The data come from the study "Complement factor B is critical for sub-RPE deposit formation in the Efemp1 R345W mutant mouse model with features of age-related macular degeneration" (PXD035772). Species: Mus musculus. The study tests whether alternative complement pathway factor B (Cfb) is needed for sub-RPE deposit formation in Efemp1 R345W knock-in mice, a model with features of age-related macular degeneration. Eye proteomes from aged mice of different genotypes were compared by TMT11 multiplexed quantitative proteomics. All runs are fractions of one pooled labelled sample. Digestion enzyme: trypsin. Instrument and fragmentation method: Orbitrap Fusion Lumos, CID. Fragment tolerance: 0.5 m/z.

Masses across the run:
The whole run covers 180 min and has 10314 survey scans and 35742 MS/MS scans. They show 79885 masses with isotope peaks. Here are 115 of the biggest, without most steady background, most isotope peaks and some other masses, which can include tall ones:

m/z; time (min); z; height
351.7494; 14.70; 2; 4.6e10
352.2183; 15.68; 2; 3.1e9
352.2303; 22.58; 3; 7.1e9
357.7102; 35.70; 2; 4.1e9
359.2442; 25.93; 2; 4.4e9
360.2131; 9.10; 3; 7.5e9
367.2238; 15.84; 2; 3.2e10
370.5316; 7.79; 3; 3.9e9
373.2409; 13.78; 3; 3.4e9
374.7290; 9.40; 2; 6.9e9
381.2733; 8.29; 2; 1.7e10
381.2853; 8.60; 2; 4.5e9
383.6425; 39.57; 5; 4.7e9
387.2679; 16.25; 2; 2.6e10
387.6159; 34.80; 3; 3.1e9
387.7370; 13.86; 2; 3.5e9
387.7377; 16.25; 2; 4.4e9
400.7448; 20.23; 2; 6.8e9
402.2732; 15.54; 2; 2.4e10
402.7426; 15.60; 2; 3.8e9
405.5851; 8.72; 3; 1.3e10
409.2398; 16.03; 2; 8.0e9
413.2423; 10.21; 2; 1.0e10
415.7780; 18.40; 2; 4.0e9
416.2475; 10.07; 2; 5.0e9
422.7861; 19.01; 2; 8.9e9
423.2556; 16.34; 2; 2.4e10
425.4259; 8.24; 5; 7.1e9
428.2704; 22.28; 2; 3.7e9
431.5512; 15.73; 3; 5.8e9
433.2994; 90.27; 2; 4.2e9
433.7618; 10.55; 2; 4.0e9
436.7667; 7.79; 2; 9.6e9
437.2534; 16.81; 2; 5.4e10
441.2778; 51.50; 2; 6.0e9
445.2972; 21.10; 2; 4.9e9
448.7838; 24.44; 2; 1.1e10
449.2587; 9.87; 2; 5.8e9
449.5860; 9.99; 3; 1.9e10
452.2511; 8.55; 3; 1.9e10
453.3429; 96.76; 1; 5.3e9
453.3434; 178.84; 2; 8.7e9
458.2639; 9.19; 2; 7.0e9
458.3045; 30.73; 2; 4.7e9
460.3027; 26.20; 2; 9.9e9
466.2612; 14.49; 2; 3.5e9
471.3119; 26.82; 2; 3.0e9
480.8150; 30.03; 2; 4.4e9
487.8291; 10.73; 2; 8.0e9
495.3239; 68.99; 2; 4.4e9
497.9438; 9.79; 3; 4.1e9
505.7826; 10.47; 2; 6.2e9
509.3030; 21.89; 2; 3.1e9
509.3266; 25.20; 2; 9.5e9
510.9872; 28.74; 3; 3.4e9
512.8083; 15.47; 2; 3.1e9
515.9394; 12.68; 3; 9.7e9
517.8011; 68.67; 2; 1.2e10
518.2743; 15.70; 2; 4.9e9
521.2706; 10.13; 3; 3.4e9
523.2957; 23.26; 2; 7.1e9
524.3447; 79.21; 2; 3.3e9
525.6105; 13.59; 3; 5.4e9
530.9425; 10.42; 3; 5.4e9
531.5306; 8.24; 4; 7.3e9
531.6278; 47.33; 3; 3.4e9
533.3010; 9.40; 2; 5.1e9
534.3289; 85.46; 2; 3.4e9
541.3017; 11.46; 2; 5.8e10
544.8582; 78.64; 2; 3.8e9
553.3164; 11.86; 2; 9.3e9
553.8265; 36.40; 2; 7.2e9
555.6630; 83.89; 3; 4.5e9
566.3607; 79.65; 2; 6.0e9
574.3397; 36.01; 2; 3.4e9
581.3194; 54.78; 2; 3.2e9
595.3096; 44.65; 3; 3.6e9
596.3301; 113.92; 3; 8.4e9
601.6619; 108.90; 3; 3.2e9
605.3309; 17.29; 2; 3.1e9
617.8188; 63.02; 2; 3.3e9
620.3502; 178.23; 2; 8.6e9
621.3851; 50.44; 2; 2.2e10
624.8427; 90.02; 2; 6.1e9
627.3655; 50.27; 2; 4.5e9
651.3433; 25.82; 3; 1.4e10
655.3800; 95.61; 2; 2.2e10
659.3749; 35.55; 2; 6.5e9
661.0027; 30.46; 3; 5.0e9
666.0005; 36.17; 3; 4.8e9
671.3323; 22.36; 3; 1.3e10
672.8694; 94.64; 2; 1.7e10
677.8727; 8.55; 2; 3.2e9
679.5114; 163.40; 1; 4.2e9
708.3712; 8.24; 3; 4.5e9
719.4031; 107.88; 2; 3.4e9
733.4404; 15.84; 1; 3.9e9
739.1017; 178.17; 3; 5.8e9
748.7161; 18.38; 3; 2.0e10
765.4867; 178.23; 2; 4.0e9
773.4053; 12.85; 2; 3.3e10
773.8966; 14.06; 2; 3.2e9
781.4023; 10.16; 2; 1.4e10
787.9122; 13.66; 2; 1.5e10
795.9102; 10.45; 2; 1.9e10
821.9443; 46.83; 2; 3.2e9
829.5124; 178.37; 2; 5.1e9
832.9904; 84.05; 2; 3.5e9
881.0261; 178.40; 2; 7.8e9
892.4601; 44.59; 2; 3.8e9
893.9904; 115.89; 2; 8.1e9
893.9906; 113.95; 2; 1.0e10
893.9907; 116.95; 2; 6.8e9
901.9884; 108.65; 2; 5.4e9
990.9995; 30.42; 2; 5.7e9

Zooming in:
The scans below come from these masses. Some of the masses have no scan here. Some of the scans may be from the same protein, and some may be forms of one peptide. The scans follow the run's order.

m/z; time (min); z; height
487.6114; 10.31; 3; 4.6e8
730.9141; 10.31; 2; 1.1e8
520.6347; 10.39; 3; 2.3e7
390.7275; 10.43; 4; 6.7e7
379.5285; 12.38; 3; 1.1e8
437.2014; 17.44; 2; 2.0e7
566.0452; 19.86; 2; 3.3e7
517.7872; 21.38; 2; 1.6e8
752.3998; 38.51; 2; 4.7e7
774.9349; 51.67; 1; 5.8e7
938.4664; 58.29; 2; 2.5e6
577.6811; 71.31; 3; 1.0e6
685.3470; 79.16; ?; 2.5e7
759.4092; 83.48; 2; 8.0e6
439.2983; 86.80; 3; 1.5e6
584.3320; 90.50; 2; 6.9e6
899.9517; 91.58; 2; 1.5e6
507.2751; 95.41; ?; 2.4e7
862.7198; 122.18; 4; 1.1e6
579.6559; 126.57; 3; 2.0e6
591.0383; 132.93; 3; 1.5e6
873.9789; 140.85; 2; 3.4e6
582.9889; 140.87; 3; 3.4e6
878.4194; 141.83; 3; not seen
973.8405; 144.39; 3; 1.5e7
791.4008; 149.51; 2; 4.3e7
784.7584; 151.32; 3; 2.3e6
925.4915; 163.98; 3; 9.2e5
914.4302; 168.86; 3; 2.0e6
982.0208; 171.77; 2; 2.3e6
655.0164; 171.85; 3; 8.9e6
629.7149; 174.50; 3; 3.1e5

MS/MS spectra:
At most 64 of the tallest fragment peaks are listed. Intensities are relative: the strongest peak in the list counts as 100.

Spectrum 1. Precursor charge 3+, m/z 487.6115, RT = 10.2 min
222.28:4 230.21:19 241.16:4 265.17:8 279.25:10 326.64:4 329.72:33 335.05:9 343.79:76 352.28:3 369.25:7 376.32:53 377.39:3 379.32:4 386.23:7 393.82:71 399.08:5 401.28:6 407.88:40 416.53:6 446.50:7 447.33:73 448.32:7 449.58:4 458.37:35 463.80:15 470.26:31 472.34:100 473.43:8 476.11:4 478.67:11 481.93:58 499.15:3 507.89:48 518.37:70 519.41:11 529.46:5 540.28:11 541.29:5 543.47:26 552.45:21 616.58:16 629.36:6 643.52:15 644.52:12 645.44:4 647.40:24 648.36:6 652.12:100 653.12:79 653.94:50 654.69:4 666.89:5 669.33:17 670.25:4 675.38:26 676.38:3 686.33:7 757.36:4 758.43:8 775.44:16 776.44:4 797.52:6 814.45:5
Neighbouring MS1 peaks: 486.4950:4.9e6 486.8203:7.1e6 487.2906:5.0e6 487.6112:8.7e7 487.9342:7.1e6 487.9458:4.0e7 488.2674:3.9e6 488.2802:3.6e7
Call: (+229.16)-RGNEQEAAK(+229.16) - very high
Explained peaks: 376.32 y(1), 447.33 y(2), 518.37 y(3), 647.40 y(4), 775.44 y(5), 386.23 b(1), 279.25 b(3)++, 686.33 b(4), 343.79 b(4)++, 814.45 b(5), 407.88 b(5)++, 472.34 b(6)++, 507.89 b(7)++, 543.47 b(8)++, 629.36 y(4)-H2O, 758.43 y(5)-NH3, 540.28 b(3)-NH3, 669.33 b(4)-NH3, 481.93 parent-H2O+++, 377.39 y(1) isotope, 448.32 y(2) isotope, 519.41 y(3) isotope, 541.29 b(3)-NH3 isotope, 648.36 y(4) isotope, 670.25 b(4)-NH3 isotope, 776.44 y(5) isotope

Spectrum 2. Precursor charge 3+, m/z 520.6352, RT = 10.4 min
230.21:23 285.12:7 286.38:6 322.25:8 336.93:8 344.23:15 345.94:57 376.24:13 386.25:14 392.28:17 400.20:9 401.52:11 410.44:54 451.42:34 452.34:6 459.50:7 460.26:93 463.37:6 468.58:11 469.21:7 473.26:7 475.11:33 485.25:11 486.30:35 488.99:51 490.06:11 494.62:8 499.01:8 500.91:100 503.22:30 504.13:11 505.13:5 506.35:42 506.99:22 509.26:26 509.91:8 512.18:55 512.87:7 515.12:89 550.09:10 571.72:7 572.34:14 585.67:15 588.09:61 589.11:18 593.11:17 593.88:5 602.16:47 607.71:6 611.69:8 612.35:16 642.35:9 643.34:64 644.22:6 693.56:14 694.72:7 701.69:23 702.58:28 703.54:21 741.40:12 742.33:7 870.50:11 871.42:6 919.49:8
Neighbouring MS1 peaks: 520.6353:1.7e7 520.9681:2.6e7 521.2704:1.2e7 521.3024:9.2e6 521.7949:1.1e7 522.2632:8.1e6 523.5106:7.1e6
Call: (+229.16)-RPEEETGRK(+229.16) - very high
Explained peaks: 376.24 y(1), 345.94 y(4)++, 410.44 y(5)++, 475.11 y(6)++, 588.09 y(8)++, 386.25 b(1), 612.35 b(3), 741.40 b(4), 870.50 b(5), 486.30 b(6)++, 593.11 b(8)++, 572.34 y(3)-NH3, 336.93 y(4)-H2O++, 742.33 b(4) isotope, 871.42 b(5) isotope

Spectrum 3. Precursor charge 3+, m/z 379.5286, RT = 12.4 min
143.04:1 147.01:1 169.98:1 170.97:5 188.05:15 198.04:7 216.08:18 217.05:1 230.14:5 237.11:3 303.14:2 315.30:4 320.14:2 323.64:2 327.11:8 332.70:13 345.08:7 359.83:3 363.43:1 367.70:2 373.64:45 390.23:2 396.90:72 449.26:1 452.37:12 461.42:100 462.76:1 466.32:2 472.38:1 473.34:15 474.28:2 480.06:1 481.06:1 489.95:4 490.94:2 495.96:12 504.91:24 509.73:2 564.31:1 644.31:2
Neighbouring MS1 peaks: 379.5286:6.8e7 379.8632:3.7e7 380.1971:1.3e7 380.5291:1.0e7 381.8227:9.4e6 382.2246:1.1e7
Call: unassigned

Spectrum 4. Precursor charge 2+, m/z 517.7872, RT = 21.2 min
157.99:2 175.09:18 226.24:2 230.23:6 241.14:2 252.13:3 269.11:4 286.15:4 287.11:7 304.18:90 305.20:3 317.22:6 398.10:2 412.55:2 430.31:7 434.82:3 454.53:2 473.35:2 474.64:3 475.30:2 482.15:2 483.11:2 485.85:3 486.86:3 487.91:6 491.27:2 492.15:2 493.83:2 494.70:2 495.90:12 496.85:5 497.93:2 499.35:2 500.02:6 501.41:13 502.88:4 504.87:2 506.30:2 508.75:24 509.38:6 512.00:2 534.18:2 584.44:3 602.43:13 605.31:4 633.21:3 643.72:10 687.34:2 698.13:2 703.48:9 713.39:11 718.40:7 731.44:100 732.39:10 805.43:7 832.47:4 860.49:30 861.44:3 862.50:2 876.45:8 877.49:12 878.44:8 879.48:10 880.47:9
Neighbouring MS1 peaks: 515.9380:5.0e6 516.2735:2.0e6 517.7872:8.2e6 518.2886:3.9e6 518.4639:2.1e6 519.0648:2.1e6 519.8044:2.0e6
Call: (+229.16)-SLATEER - very high
Explained peaks: 175.09 y(1), 304.18 y(2), 605.31 y(5), 718.40 y(6), 317.22 b(1), 430.31 b(2), 501.41 b(3), 602.43 b(4), 731.44 b(5), 860.49 b(6), 286.15 y(2)-H2O, 287.11 y(2)-NH3, 584.44 b(4)-H2O, 713.39 b(5)-H2O, 473.35 a(3), 703.48 a(5), 832.47 a(6), 508.75 parent-H2O++, 732.39 b(5) isotope, 861.44 b(6) isotope

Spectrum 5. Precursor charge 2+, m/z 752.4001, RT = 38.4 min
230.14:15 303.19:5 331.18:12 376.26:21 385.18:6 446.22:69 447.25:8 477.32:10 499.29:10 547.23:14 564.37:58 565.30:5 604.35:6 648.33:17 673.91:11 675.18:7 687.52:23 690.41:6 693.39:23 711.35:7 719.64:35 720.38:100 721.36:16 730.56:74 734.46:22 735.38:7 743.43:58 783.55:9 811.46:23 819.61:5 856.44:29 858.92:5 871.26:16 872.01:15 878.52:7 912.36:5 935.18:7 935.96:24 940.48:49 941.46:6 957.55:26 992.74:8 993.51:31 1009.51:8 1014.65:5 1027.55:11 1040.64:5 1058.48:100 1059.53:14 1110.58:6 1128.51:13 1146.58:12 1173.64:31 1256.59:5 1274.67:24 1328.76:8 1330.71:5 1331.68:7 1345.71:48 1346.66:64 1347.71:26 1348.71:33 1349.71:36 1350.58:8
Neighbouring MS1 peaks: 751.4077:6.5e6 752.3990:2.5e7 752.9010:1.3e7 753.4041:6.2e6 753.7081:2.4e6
Call: (+229.16)-TDTTYESTK(+229.16) - very high
Explained peaks: 376.26 y(1), 477.32 y(2), 564.37 y(3), 693.39 y(4), 856.44 y(5), 957.55 y(6), 1058.48 y(7), 1173.64 y(8), 331.18 b(1), 446.22 b(2), 547.23 b(3), 648.33 b(4), 811.46 b(5), 940.48 b(6), 1027.55 b(7), 1128.51 b(8), 1040.64 y(7)-H2O, 1009.51 b(7)-H2O, 1110.58 b(8)-H2O, 303.19 a(1), 912.36 a(6), 743.43 parent-H2O++, 447.25 b(2) isotope, 565.30 y(3) isotope, 941.46 b(6) isotope, 1059.53 y(7) isotope

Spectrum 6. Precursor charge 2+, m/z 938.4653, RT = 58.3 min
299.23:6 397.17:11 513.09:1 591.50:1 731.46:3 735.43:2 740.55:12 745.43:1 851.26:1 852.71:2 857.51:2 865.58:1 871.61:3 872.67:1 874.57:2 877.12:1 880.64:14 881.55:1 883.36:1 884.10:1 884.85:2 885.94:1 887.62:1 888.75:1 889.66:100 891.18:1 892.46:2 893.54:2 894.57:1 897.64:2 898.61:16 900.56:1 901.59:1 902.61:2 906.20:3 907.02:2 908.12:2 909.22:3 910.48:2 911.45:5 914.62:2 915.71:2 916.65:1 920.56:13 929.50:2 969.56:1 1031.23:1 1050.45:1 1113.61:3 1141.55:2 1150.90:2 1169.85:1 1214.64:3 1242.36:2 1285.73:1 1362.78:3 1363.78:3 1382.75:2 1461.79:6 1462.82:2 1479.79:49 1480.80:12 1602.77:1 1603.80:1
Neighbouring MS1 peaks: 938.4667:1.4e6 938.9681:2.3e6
Call: (+229.16)-S(+79.97)PPATGSAYGSSQK(+229.16) - very high
Explained peaks: 898.61 y(6), 1113.61 y(9), 1214.64 y(10), 1479.79 y(13), 740.55 y(13)++, 397.17 b(1), 1141.55 b(9), 1461.79 y(13)-H2O, 731.46 y(13)-H2O++, 880.64 b(8)-H3PO4 or y(6)-H2O, 889.66 parent-H3PO4++, 929.50 parent-H2O++, 1480.80 y(13) isotope

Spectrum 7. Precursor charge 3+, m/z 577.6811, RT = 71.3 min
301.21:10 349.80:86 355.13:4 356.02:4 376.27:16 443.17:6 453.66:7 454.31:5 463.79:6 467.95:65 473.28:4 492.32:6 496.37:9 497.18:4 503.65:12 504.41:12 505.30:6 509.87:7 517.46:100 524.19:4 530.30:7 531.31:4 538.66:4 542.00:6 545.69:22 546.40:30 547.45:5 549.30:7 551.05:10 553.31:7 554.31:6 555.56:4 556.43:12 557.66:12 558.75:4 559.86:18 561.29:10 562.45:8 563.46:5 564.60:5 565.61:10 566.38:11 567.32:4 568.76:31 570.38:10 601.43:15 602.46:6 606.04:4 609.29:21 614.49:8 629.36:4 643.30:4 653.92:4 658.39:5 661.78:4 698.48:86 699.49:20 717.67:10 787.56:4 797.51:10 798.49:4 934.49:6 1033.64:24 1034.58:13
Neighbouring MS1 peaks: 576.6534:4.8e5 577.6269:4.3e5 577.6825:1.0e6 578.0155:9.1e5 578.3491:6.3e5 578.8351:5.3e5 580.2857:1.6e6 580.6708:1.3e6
Call: (+229.16)-QSALPAHVPPQK(+229.16) - very high
Explained peaks: 376.27 y(1), 504.41 y(2), 601.43 y(3), 301.21 y(3)++, 698.48 y(4), 349.80 y(4)++, 503.65 y(7)++, 629.36 b(4), 1033.64 b(8), 517.46 b(8)++, 614.49 b(10)++, 467.95 y(6)++ or b(7)++, 797.51 y(5) or b(6), 602.46 y(3) isotope, 699.49 y(4) isotope, 1034.58 b(8) isotope

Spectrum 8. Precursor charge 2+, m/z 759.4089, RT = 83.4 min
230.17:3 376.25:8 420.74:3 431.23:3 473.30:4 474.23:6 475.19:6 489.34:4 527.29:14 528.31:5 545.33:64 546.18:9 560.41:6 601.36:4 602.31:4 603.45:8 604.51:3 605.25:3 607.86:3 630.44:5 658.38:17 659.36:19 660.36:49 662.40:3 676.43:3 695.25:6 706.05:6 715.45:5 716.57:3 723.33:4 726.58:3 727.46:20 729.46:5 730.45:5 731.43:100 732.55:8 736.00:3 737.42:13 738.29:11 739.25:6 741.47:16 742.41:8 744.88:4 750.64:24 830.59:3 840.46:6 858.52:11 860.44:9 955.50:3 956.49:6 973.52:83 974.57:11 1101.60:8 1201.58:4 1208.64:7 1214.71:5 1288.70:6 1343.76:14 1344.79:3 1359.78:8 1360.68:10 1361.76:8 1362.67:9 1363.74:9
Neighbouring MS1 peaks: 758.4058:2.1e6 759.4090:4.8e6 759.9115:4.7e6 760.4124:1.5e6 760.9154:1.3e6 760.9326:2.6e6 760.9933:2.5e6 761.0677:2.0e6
Call: (+229.16)-SNNLTVDQLER - very high
Explained peaks: 660.36 y(5), 860.44 y(7), 973.52 y(8), 1201.58 y(10), 601.36 y(10)++, 431.23 b(2), 658.38 b(4), 858.52 b(6), 1101.60 b(8), 1214.71 b(9), 1343.76 b(10), 741.47 b(5)-H2O, 840.46 b(6)-H2O, 630.44 a(4), 731.43 a(5), 830.59 a(6), 527.29 b(3)-H2O or y(4)-H2O, 545.33 y(4) or b(3), 750.64 parent-H2O++, 974.57 y(8) isotope, 1344.79 b(10) isotope

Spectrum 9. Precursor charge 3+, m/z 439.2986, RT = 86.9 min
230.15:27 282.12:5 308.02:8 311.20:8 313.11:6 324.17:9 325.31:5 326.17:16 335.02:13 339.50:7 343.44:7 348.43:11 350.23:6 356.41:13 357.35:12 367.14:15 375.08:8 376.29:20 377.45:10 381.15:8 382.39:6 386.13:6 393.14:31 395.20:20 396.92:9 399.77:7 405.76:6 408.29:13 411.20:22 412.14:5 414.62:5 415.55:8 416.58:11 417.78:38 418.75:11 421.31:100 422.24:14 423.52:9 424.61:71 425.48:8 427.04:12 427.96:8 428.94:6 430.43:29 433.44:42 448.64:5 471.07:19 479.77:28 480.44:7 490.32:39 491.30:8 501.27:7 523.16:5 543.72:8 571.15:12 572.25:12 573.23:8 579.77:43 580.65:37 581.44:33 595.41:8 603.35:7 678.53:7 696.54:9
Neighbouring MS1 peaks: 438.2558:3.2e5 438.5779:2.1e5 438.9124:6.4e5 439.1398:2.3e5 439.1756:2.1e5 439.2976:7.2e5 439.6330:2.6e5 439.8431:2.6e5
Call: (+229.16)-RILTINK(+229.16) - high
Explained peaks: 376.29 y(1), 490.32 y(2), 603.35 y(3), 386.13 b(1), 471.07 b(6)++, 595.41 b(3)-NH3, 433.44 parent-H2O+++, 491.30 y(2) isotope

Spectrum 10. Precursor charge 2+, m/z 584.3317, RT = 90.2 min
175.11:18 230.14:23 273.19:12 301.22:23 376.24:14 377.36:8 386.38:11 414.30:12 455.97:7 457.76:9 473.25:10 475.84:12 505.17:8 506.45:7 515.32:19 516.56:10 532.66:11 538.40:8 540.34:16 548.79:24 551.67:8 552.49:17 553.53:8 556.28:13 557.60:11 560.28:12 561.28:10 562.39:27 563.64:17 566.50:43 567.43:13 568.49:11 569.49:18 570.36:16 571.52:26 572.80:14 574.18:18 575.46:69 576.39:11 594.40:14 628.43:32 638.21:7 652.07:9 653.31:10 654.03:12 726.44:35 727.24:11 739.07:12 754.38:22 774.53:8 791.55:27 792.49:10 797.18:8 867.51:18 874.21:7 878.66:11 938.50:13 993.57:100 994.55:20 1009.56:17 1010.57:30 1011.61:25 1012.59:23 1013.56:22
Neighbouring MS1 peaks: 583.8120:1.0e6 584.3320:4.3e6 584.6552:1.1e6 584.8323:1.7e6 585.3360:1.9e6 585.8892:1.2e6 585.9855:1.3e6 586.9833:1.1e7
Call: (+229.16)-ALTLYSDR - very high
Explained peaks: 175.11 y(1), 540.34 y(4), 653.31 y(5), 754.38 y(6), 867.51 y(7), 301.22 b(1), 414.30 b(2), 515.32 b(3), 628.43 b(4), 791.55 b(5), 878.66 b(6), 993.57 b(7), 774.53 b(5)-NH3, 273.19 a(1), 386.38 a(2), 575.46 parent-H2O++, 792.49 b(5) isotope, 994.55 b(7) isotope

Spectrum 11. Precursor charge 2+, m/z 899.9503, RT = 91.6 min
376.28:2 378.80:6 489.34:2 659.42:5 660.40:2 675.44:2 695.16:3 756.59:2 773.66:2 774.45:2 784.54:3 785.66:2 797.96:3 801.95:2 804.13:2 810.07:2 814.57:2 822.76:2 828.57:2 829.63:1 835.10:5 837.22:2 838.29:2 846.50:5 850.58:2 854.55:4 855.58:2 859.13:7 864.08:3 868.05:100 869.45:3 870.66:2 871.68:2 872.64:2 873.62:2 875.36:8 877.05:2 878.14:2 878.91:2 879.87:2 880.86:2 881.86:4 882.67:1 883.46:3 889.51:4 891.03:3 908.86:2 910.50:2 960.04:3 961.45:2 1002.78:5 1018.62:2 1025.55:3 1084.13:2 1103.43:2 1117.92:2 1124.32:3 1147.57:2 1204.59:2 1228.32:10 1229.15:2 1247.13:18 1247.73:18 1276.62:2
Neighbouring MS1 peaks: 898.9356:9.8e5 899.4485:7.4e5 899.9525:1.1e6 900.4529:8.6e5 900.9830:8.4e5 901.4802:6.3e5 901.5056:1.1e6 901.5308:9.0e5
Call: (+229.16)-ATC(+57.02)LVDEEEM(+15.99)K(+229.16) - high
Explained peaks: 1025.55 y(6), 774.45 b(5), 889.51 b(6), 1018.62 b(7), 1276.62 b(9), 891.03 parent-H2O++

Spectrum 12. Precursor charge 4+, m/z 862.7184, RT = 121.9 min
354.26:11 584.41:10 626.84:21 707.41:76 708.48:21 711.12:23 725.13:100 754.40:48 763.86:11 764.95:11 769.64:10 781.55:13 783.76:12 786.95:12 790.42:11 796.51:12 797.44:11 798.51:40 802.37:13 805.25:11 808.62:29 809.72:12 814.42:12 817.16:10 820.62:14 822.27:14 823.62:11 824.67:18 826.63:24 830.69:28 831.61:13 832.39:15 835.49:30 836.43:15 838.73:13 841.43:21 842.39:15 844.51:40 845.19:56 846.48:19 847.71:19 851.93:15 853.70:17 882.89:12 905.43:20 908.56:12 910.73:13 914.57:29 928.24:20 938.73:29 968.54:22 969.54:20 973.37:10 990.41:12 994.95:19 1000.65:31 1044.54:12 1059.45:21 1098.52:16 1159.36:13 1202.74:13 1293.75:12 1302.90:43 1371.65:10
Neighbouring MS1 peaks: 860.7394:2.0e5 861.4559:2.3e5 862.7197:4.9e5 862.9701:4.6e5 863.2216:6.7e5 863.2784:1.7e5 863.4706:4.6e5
Call: (+229.16)-VRVPTQPTSGPVPTTQIQEASAEHPPAVAPR - very high
Explained peaks: 707.41 y(7), 354.26 y(7)++, 844.51 y(8), 1044.54 y(10), 786.95 y(15)++, 1000.65 y(19)++, 1098.52 y(21)++, 584.41 b(3), 910.73 b(6), 626.84 b(10)++, 725.13 b(12)++, 938.73 b(16)++, 994.95 b(17)++, 1059.45 b(18)++, 1159.36 b(20)++, 1302.90 b(23)++, 1371.65 b(24)++, 1293.75 b(23)-H2O++, 1202.74 y(12) or b(21)++, 708.48 y(7) isotope

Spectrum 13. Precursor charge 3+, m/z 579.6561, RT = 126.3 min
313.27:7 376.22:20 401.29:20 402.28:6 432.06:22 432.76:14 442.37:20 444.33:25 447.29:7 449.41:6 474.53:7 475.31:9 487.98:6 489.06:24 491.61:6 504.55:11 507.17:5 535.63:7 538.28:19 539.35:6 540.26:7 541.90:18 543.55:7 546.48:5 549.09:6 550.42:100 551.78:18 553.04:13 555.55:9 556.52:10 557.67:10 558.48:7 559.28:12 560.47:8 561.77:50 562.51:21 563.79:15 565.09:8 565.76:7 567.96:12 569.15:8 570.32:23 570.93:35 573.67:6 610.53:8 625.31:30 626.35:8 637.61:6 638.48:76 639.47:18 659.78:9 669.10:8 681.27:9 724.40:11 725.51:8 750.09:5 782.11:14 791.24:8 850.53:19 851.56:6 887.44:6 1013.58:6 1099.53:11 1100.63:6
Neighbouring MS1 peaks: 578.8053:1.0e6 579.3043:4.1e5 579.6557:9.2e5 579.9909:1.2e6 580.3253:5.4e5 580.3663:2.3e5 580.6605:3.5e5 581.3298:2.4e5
Call: (+229.16)-VLPVPDYVSHPER - very high
Explained peaks: 401.29 y(3), 538.28 y(4), 625.31 y(5), 313.27 y(5)++, 724.40 y(6), 887.44 y(7), 444.33 y(7)++, 1099.53 y(9), 550.42 y(9)++, 432.76 y(11)+++, 442.37 b(2), 638.48 b(4), 850.53 b(6), 1013.58 b(7), 669.10 b(10)++, 782.11 b(12)++, 402.28 y(3) isotope, 626.35 y(5) isotope, 639.47 b(4) isotope, 851.56 b(6) isotope, 1100.63 y(9) isotope

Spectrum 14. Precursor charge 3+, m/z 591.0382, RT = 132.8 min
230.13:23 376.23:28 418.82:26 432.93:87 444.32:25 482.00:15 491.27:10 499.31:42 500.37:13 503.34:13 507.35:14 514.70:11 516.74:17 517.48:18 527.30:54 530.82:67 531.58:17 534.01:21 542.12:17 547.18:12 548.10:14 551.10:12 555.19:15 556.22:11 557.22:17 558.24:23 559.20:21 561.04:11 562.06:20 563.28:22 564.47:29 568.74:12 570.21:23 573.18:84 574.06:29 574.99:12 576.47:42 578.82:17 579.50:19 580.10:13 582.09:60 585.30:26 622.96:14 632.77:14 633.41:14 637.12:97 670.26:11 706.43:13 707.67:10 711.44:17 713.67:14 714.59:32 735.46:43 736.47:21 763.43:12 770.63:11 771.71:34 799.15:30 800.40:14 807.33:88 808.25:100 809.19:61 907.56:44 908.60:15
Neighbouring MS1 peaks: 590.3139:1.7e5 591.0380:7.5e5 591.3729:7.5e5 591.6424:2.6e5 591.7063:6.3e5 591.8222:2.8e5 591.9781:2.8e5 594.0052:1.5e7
Call: (+229.16)-NYK(+229.16)PVIVPGLGR - very high
Explained peaks: 499.31 y(5), 711.44 y(7), 907.56 y(9), 714.59 y(11)++, 507.35 b(2), 432.93 b(3)++, 530.82 b(5)++, 637.12 b(7)++, 770.63 b(10)++, 799.15 b(11)++, 585.30 parent-H2O+++, 500.37 y(5) isotope, 908.60 y(9) isotope

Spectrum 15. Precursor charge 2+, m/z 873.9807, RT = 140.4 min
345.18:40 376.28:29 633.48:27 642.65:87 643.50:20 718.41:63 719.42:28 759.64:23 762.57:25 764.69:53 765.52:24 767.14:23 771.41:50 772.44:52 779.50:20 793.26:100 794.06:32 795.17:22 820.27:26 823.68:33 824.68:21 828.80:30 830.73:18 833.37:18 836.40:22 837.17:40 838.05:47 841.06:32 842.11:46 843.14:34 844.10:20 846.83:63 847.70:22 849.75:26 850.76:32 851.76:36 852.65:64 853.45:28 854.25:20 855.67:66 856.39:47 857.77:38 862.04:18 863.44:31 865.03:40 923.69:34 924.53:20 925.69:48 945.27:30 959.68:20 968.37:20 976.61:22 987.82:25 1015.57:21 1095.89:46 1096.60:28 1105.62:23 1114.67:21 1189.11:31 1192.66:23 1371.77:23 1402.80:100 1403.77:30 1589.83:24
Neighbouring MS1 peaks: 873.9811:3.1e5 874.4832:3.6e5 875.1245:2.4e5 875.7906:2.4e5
Call: (+229.16)-DPLSEITEQEK(+229.16) - very high
Explained peaks: 376.28 y(1), 633.48 y(3), 762.57 y(4), 863.44 y(5), 976.61 y(6), 1105.62 y(7), 1192.66 y(8), 1402.80 y(10), 345.18 b(1), 771.41 b(5), 1114.67 b(8), 1371.77 b(10), 1096.60 b(8)-H2O, 865.03 parent-H2O++, 1403.77 y(10) isotope

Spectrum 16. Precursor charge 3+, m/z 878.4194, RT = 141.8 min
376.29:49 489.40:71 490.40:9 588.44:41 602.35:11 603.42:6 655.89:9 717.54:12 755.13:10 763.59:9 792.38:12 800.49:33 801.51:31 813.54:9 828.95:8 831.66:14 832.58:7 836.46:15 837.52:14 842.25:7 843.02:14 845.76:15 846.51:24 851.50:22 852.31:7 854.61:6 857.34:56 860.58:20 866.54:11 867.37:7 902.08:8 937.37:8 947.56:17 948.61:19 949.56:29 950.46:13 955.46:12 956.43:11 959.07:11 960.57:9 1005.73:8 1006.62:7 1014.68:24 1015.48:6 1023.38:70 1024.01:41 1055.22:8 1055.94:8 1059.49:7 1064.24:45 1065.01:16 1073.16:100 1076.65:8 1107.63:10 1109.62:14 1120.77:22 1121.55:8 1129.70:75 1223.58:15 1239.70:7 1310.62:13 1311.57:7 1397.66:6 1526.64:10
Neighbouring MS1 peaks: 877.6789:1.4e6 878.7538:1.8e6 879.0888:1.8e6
Call: (+229.16)-GTW(+3.99)EELC(+57.02)NSSEM(+15.99)ENEVLK(+229.16) - moderate
Explained peaks: 376.29 y(1), 489.40 y(2), 588.44 y(3), 717.54 y(4), 831.66 y(5), 960.57 y(6), 1107.63 y(7), 843.02 y(12)++, 836.46 b(5), 949.56 b(6), 1109.62 b(7), 1223.58 b(8), 1310.62 b(9), 655.89 b(9)++, 1397.66 b(10), 1526.64 b(11), 902.08 b(13)++, 959.07 b(14)++, 1023.38 b(15)++, 1073.16 b(16)++, 1129.70 b(17)++, 813.54 y(5)-H2O, 1014.68 b(15)-H2O++, 1064.24 b(16)-H2O++, 1120.77 b(17)-H2O++, 490.40 y(2) isotope, 832.58 y(5) isotope, 950.46 b(6) isotope, 1311.57 b(9) isotope

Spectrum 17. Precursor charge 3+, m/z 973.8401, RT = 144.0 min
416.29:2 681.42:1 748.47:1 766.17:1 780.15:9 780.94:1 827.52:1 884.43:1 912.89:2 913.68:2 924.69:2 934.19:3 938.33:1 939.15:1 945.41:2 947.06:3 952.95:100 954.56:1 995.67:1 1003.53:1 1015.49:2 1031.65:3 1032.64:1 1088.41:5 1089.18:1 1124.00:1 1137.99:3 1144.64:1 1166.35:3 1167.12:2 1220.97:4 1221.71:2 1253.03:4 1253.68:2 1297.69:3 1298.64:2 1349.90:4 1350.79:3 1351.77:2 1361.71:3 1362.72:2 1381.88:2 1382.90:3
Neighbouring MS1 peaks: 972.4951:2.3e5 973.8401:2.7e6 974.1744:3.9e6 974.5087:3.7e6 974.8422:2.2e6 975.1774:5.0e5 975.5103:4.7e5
Call: (+229.16)-GEP(+15.99)GLQGFP(+15.99)GK(+229.16)P(+15.99)GFLGEVGPP(+15.99)GM(+15.99)R - very low or (+229.16)-GEP(+15.99)GLQGFP(+15.99)GK(+229.16)P(+15.99)GFLGEVGP(+15.99)P(+15.99)GMR - very low
Same sequence; the site is what is uncertain.
Explained peaks for the leading candidate: 1361.71 y(13), 1253.03 y(22)++, 416.29 b(2), 1031.65 b(8), 780.15 b(11)++, 1088.41 b(17)++, 1137.99 b(18)++, 1166.35 b(19)++, 1032.64 b(8) isotope, 1362.72 y(13) isotope

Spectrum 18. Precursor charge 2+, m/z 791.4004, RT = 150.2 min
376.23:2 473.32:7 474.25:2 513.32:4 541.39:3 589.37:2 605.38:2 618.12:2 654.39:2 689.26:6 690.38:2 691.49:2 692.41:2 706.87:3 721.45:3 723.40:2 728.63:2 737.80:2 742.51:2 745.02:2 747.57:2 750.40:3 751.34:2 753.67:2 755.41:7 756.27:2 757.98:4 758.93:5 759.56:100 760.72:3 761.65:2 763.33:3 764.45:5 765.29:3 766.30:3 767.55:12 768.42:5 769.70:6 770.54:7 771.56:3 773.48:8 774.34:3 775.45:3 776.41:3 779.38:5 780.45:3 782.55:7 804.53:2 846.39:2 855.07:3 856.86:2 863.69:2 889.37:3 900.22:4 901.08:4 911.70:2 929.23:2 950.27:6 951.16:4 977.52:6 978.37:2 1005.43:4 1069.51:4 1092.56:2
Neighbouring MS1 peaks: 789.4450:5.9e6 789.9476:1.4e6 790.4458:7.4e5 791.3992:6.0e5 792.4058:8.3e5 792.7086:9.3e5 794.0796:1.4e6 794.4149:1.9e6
Call: unidentified

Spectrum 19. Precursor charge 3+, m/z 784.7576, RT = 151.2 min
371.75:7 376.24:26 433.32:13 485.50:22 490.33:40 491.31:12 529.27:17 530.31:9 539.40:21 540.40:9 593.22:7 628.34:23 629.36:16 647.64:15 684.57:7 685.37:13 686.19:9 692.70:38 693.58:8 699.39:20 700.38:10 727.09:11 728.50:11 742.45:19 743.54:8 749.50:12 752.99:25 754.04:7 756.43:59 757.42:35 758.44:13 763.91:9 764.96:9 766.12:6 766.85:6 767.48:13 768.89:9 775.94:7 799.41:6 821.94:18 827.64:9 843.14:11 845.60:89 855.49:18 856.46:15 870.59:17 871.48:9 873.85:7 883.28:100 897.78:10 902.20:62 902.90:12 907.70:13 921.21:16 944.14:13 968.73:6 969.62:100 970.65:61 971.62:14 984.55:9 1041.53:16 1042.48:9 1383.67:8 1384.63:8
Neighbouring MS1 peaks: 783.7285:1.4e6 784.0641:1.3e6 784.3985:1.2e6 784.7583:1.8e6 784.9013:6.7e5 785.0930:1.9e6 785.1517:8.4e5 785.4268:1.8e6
Call: (+229.16)-QGTLIQVPSSAGEVGC(+57.02)YK(+229.16) - very high
Explained peaks: 376.24 y(1), 539.40 y(2), 699.39 y(3), 756.43 y(4), 855.49 y(5), 984.55 y(6), 1041.53 y(7), 1383.67 y(11), 692.70 y(11)++, 742.45 b(5), 371.75 b(5)++, 870.59 b(6), 485.50 b(7)++, 685.37 b(12)++, 749.50 b(13)++, 799.41 b(14)++, 827.64 b(15)++, 907.70 b(16)++, 647.64 b(11)-H2O++, 969.62 b(7) or y(16)++, 540.40 y(2) isotope, 700.38 y(3) isotope, 743.54 b(5) isotope, 757.42 y(4) isotope, 871.48 b(6) isotope, 1042.48 y(7) isotope, 1384.63 y(11) isotope

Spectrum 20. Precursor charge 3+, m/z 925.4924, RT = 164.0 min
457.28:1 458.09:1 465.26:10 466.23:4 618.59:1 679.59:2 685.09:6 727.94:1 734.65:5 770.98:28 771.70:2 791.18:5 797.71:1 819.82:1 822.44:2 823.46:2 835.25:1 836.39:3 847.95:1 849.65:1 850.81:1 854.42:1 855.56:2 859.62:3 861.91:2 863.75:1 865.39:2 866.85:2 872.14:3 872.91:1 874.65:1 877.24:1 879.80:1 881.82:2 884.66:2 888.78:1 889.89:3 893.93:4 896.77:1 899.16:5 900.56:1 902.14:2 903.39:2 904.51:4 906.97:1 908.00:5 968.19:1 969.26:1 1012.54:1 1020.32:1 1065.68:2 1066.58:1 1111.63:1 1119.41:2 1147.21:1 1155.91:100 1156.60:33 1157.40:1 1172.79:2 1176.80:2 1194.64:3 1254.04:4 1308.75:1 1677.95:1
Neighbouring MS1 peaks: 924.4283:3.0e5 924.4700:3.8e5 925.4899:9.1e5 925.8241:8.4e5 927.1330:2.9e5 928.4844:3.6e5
Call: (+229.16)-QVPEGGSQVQEVLEDQK(+229.16)PVSY - very high
Explained peaks: 465.26 y(4), 822.44 y(5), 1194.64 y(8), 884.66 b(7), 685.09 b(11)++, 734.65 b(12)++, 791.18 b(13)++, 1155.91 b(17)++, 770.98 b(17)+++, 1254.04 b(19)++, 466.23 y(4) isotope

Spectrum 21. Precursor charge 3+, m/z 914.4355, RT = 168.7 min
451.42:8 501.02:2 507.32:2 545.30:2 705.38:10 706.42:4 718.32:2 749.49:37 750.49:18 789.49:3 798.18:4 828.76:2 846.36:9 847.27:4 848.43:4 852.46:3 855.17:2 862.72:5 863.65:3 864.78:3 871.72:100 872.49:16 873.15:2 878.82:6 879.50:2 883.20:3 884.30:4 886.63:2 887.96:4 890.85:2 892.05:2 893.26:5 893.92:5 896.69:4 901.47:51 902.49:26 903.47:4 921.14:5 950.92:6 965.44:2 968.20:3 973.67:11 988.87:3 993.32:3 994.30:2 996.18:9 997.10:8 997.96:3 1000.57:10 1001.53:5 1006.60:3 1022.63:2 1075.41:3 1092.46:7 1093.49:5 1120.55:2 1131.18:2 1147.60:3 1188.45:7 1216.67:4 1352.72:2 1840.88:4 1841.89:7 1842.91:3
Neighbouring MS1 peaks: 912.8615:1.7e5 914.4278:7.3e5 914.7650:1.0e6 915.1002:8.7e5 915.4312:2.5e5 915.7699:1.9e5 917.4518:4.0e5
Call: (+229.16)-TFTGLPC(+57.02)NC(+57.02)ADQFVPVC(+57.02)AQNGR - high
Explained peaks: 545.30 y(5), 705.38 y(6), 901.47 y(8), 451.42 y(8)++, 1000.57 y(9), 1147.60 y(10), 749.49 b(5), 846.36 b(6), 1006.60 b(7), 1120.55 b(8), 871.72 b(13)++, 1840.88 b(14), 921.14 b(14)++, 706.42 y(6) isotope, 750.49 b(5) isotope, 847.27 b(6) isotope, 902.49 y(8) isotope, 1001.53 y(9) isotope

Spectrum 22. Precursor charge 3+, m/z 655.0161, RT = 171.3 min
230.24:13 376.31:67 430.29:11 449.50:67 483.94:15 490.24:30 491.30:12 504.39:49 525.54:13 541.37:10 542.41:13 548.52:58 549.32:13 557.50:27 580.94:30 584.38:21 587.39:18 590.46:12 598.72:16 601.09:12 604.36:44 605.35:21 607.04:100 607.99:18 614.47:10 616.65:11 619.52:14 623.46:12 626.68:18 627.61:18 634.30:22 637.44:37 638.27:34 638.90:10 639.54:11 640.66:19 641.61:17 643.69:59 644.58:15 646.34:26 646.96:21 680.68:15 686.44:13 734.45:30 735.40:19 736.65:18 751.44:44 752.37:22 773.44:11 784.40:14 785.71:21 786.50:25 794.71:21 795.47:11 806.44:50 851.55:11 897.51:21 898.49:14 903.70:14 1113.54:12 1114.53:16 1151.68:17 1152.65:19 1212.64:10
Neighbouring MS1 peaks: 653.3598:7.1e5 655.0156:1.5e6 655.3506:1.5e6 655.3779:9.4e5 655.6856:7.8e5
Call: (+229.16)-PC(+57.02)PEAISEVFNNK(+229.16) - very high
Explained peaks: 376.31 y(1), 604.36 y(3), 751.44 y(4), 590.46 y(8)++, 584.38 b(3), 784.40 b(5), 897.51 b(6), 449.50 b(6)++, 1113.54 b(8), 557.50 b(8)++, 1212.64 b(9), 607.04 b(9)++, 680.68 b(10)++, 794.71 b(12)++, 587.39 y(3)-NH3, 734.45 y(4)-NH3, 483.94 b(7)-H2O++, 548.52 b(8)-H2O++, 490.24 y(2) or y(6)++, 605.35 y(3) isotope, 752.37 y(4) isotope, 898.49 b(6) isotope

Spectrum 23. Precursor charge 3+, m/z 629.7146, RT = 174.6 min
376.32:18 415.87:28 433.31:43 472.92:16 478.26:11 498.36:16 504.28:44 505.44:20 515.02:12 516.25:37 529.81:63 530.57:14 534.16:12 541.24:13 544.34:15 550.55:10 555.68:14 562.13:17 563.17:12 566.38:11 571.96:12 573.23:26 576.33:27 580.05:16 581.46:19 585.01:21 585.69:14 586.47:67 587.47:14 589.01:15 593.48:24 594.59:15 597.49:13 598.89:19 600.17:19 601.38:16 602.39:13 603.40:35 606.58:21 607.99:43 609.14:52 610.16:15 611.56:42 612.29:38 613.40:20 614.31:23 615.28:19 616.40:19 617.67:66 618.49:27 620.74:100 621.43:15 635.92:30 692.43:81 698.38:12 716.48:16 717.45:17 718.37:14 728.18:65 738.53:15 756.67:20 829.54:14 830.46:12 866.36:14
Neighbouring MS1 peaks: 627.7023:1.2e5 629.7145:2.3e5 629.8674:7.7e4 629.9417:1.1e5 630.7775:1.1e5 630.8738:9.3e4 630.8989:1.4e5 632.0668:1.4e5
Call: (+229.16)-RSLEDLDLVIAGK(+229.16) - very high
Explained peaks: 376.32 y(1), 433.31 y(2), 504.28 y(3), 617.67 y(4), 716.48 y(5), 829.54 y(6), 635.92 b(9)++, 692.43 b(10)++, 728.18 b(11)++, 756.67 b(12)++, 529.81 b(7)++ or y(8)++, 586.47 b(3) or b(8)++, 505.44 y(3) isotope, 618.49 y(4) isotope

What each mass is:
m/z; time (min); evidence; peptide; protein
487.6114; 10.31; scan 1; (+229.16)-RGNEQEAAK(+229.16); Thrap3
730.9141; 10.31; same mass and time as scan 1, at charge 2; (+229.16)-RGNEQEAAK(+229.16); Thrap3
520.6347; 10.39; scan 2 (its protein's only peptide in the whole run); (+229.16)-RPEEETGRK(+229.16); Mark2 (rests on one peptide)
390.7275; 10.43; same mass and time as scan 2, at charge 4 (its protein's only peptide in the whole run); (+229.16)-RPEEETGRK(+229.16); Mark2 (rests on one peptide)
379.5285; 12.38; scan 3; no label; -
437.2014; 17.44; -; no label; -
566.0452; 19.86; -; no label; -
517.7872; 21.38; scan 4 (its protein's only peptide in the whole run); (+229.16)-SLATEER; Rbm44 (or a close relative) (rests on one peptide)
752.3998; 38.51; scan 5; (+229.16)-TDTTYESTK(+229.16); Mybpc2
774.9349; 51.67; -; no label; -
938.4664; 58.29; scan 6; (+229.16)-S(+79.97)PPATGSAYGSSQK(+229.16); Thrap3
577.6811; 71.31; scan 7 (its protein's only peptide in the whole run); (+229.16)-QSALPAHVPPQK(+229.16); Psap (rests on one peptide)
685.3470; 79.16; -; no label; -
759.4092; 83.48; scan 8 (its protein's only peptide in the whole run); (+229.16)-SNNLTVDQLER; Atad2b (rests on one peptide)
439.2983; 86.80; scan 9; (+229.16)-RILTINK(+229.16); Mybpc2
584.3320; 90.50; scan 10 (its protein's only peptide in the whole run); (+229.16)-ALTLYSDR; Saraf (rests on one peptide)
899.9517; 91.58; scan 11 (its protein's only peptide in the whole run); (+229.16)-ATC(+57.02)LVDEEEM(+15.99)K(+229.16); Itih1 (rests on one peptide)
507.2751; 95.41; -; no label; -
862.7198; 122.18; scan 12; (+229.16)-VRVPTQPTSGPVPTTQIQEASAEHPPAVAPR; Ndufv3
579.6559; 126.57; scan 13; (+229.16)-VLPVPDYVSHPER; Tssc4
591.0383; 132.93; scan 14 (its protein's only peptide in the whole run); (+229.16)-NYK(+229.16)PVIVPGLGR; Gtf3c1 (rests on one peptide)
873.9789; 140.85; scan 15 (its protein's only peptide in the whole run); (+229.16)-DPLSEITEQEK(+229.16); Pik3ca (rests on one peptide)
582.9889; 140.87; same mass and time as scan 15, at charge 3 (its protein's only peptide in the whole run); (+229.16)-DPLSEITEQEK(+229.16); Pik3ca (rests on one peptide)
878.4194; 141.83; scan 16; (+229.16)-GTW(+3.99)EELC(+57.02)NSSEM(+15.99)ENEVLK(+229.16) (uncertain); Acsl3, if the peptide is right
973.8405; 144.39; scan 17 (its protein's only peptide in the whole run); (+229.16)-GEP(+15.99)GLQGFP(+15.99)GK(+229.16)P(+15.99)GFLGEVGPP(+15.99)GM(+15.99)R (only a guess); Col8a1, if the peptide is right (rests on one peptide)
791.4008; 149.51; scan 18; no label; -
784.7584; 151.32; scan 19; (+229.16)-QGTLIQVPSSAGEVGC(+57.02)YK(+229.16); Reck
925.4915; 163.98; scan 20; (+229.16)-QVPEGGSQVQEVLEDQK(+229.16)PVSY; Ndufv3
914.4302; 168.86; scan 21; (+229.16)-TFTGLPC(+57.02)NC(+57.02)ADQFVPVC(+57.02)AQNGR; Reck
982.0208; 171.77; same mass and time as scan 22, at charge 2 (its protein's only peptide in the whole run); (+229.16)-PC(+57.02)PEAISEVFNNK(+229.16); Cd9 (rests on one peptide)
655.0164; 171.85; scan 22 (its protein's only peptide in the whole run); (+229.16)-PC(+57.02)PEAISEVFNNK(+229.16); Cd9 (rests on one peptide)
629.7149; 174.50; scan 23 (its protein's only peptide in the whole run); (+229.16)-RSLEDLDLVIAGK(+229.16); Arid5b (rests on one peptide)

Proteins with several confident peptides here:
- Scans 1 and 6: 2 peptides of Thyroid hormone receptor-associated protein 3 (Thrap3, Q569Z6). These scans cover residues 320-333 and 657-665 of its 951 residues.
- Scans 5 and 9: 2 peptides of Myosin-binding protein C, fast-type (Mybpc2, Q5XKE0). These scans cover residues 306-312 and 689-697 of its 1136 residues.
- Scans 12 and 20: 2 peptides of NADH:ubiquinone oxidoreductase core subunit V3 (Ndufv3, Q3U422). These scans cover residues 295-325 and 355-375 of its 468 residues.
- Scans 19 and 21: 2 peptides of Reversion-inducing cysteine-rich protein with Kazal motifs (Reck, Q9Z0J1). These scans cover residues 539-556 and 627-648 of its 971 residues.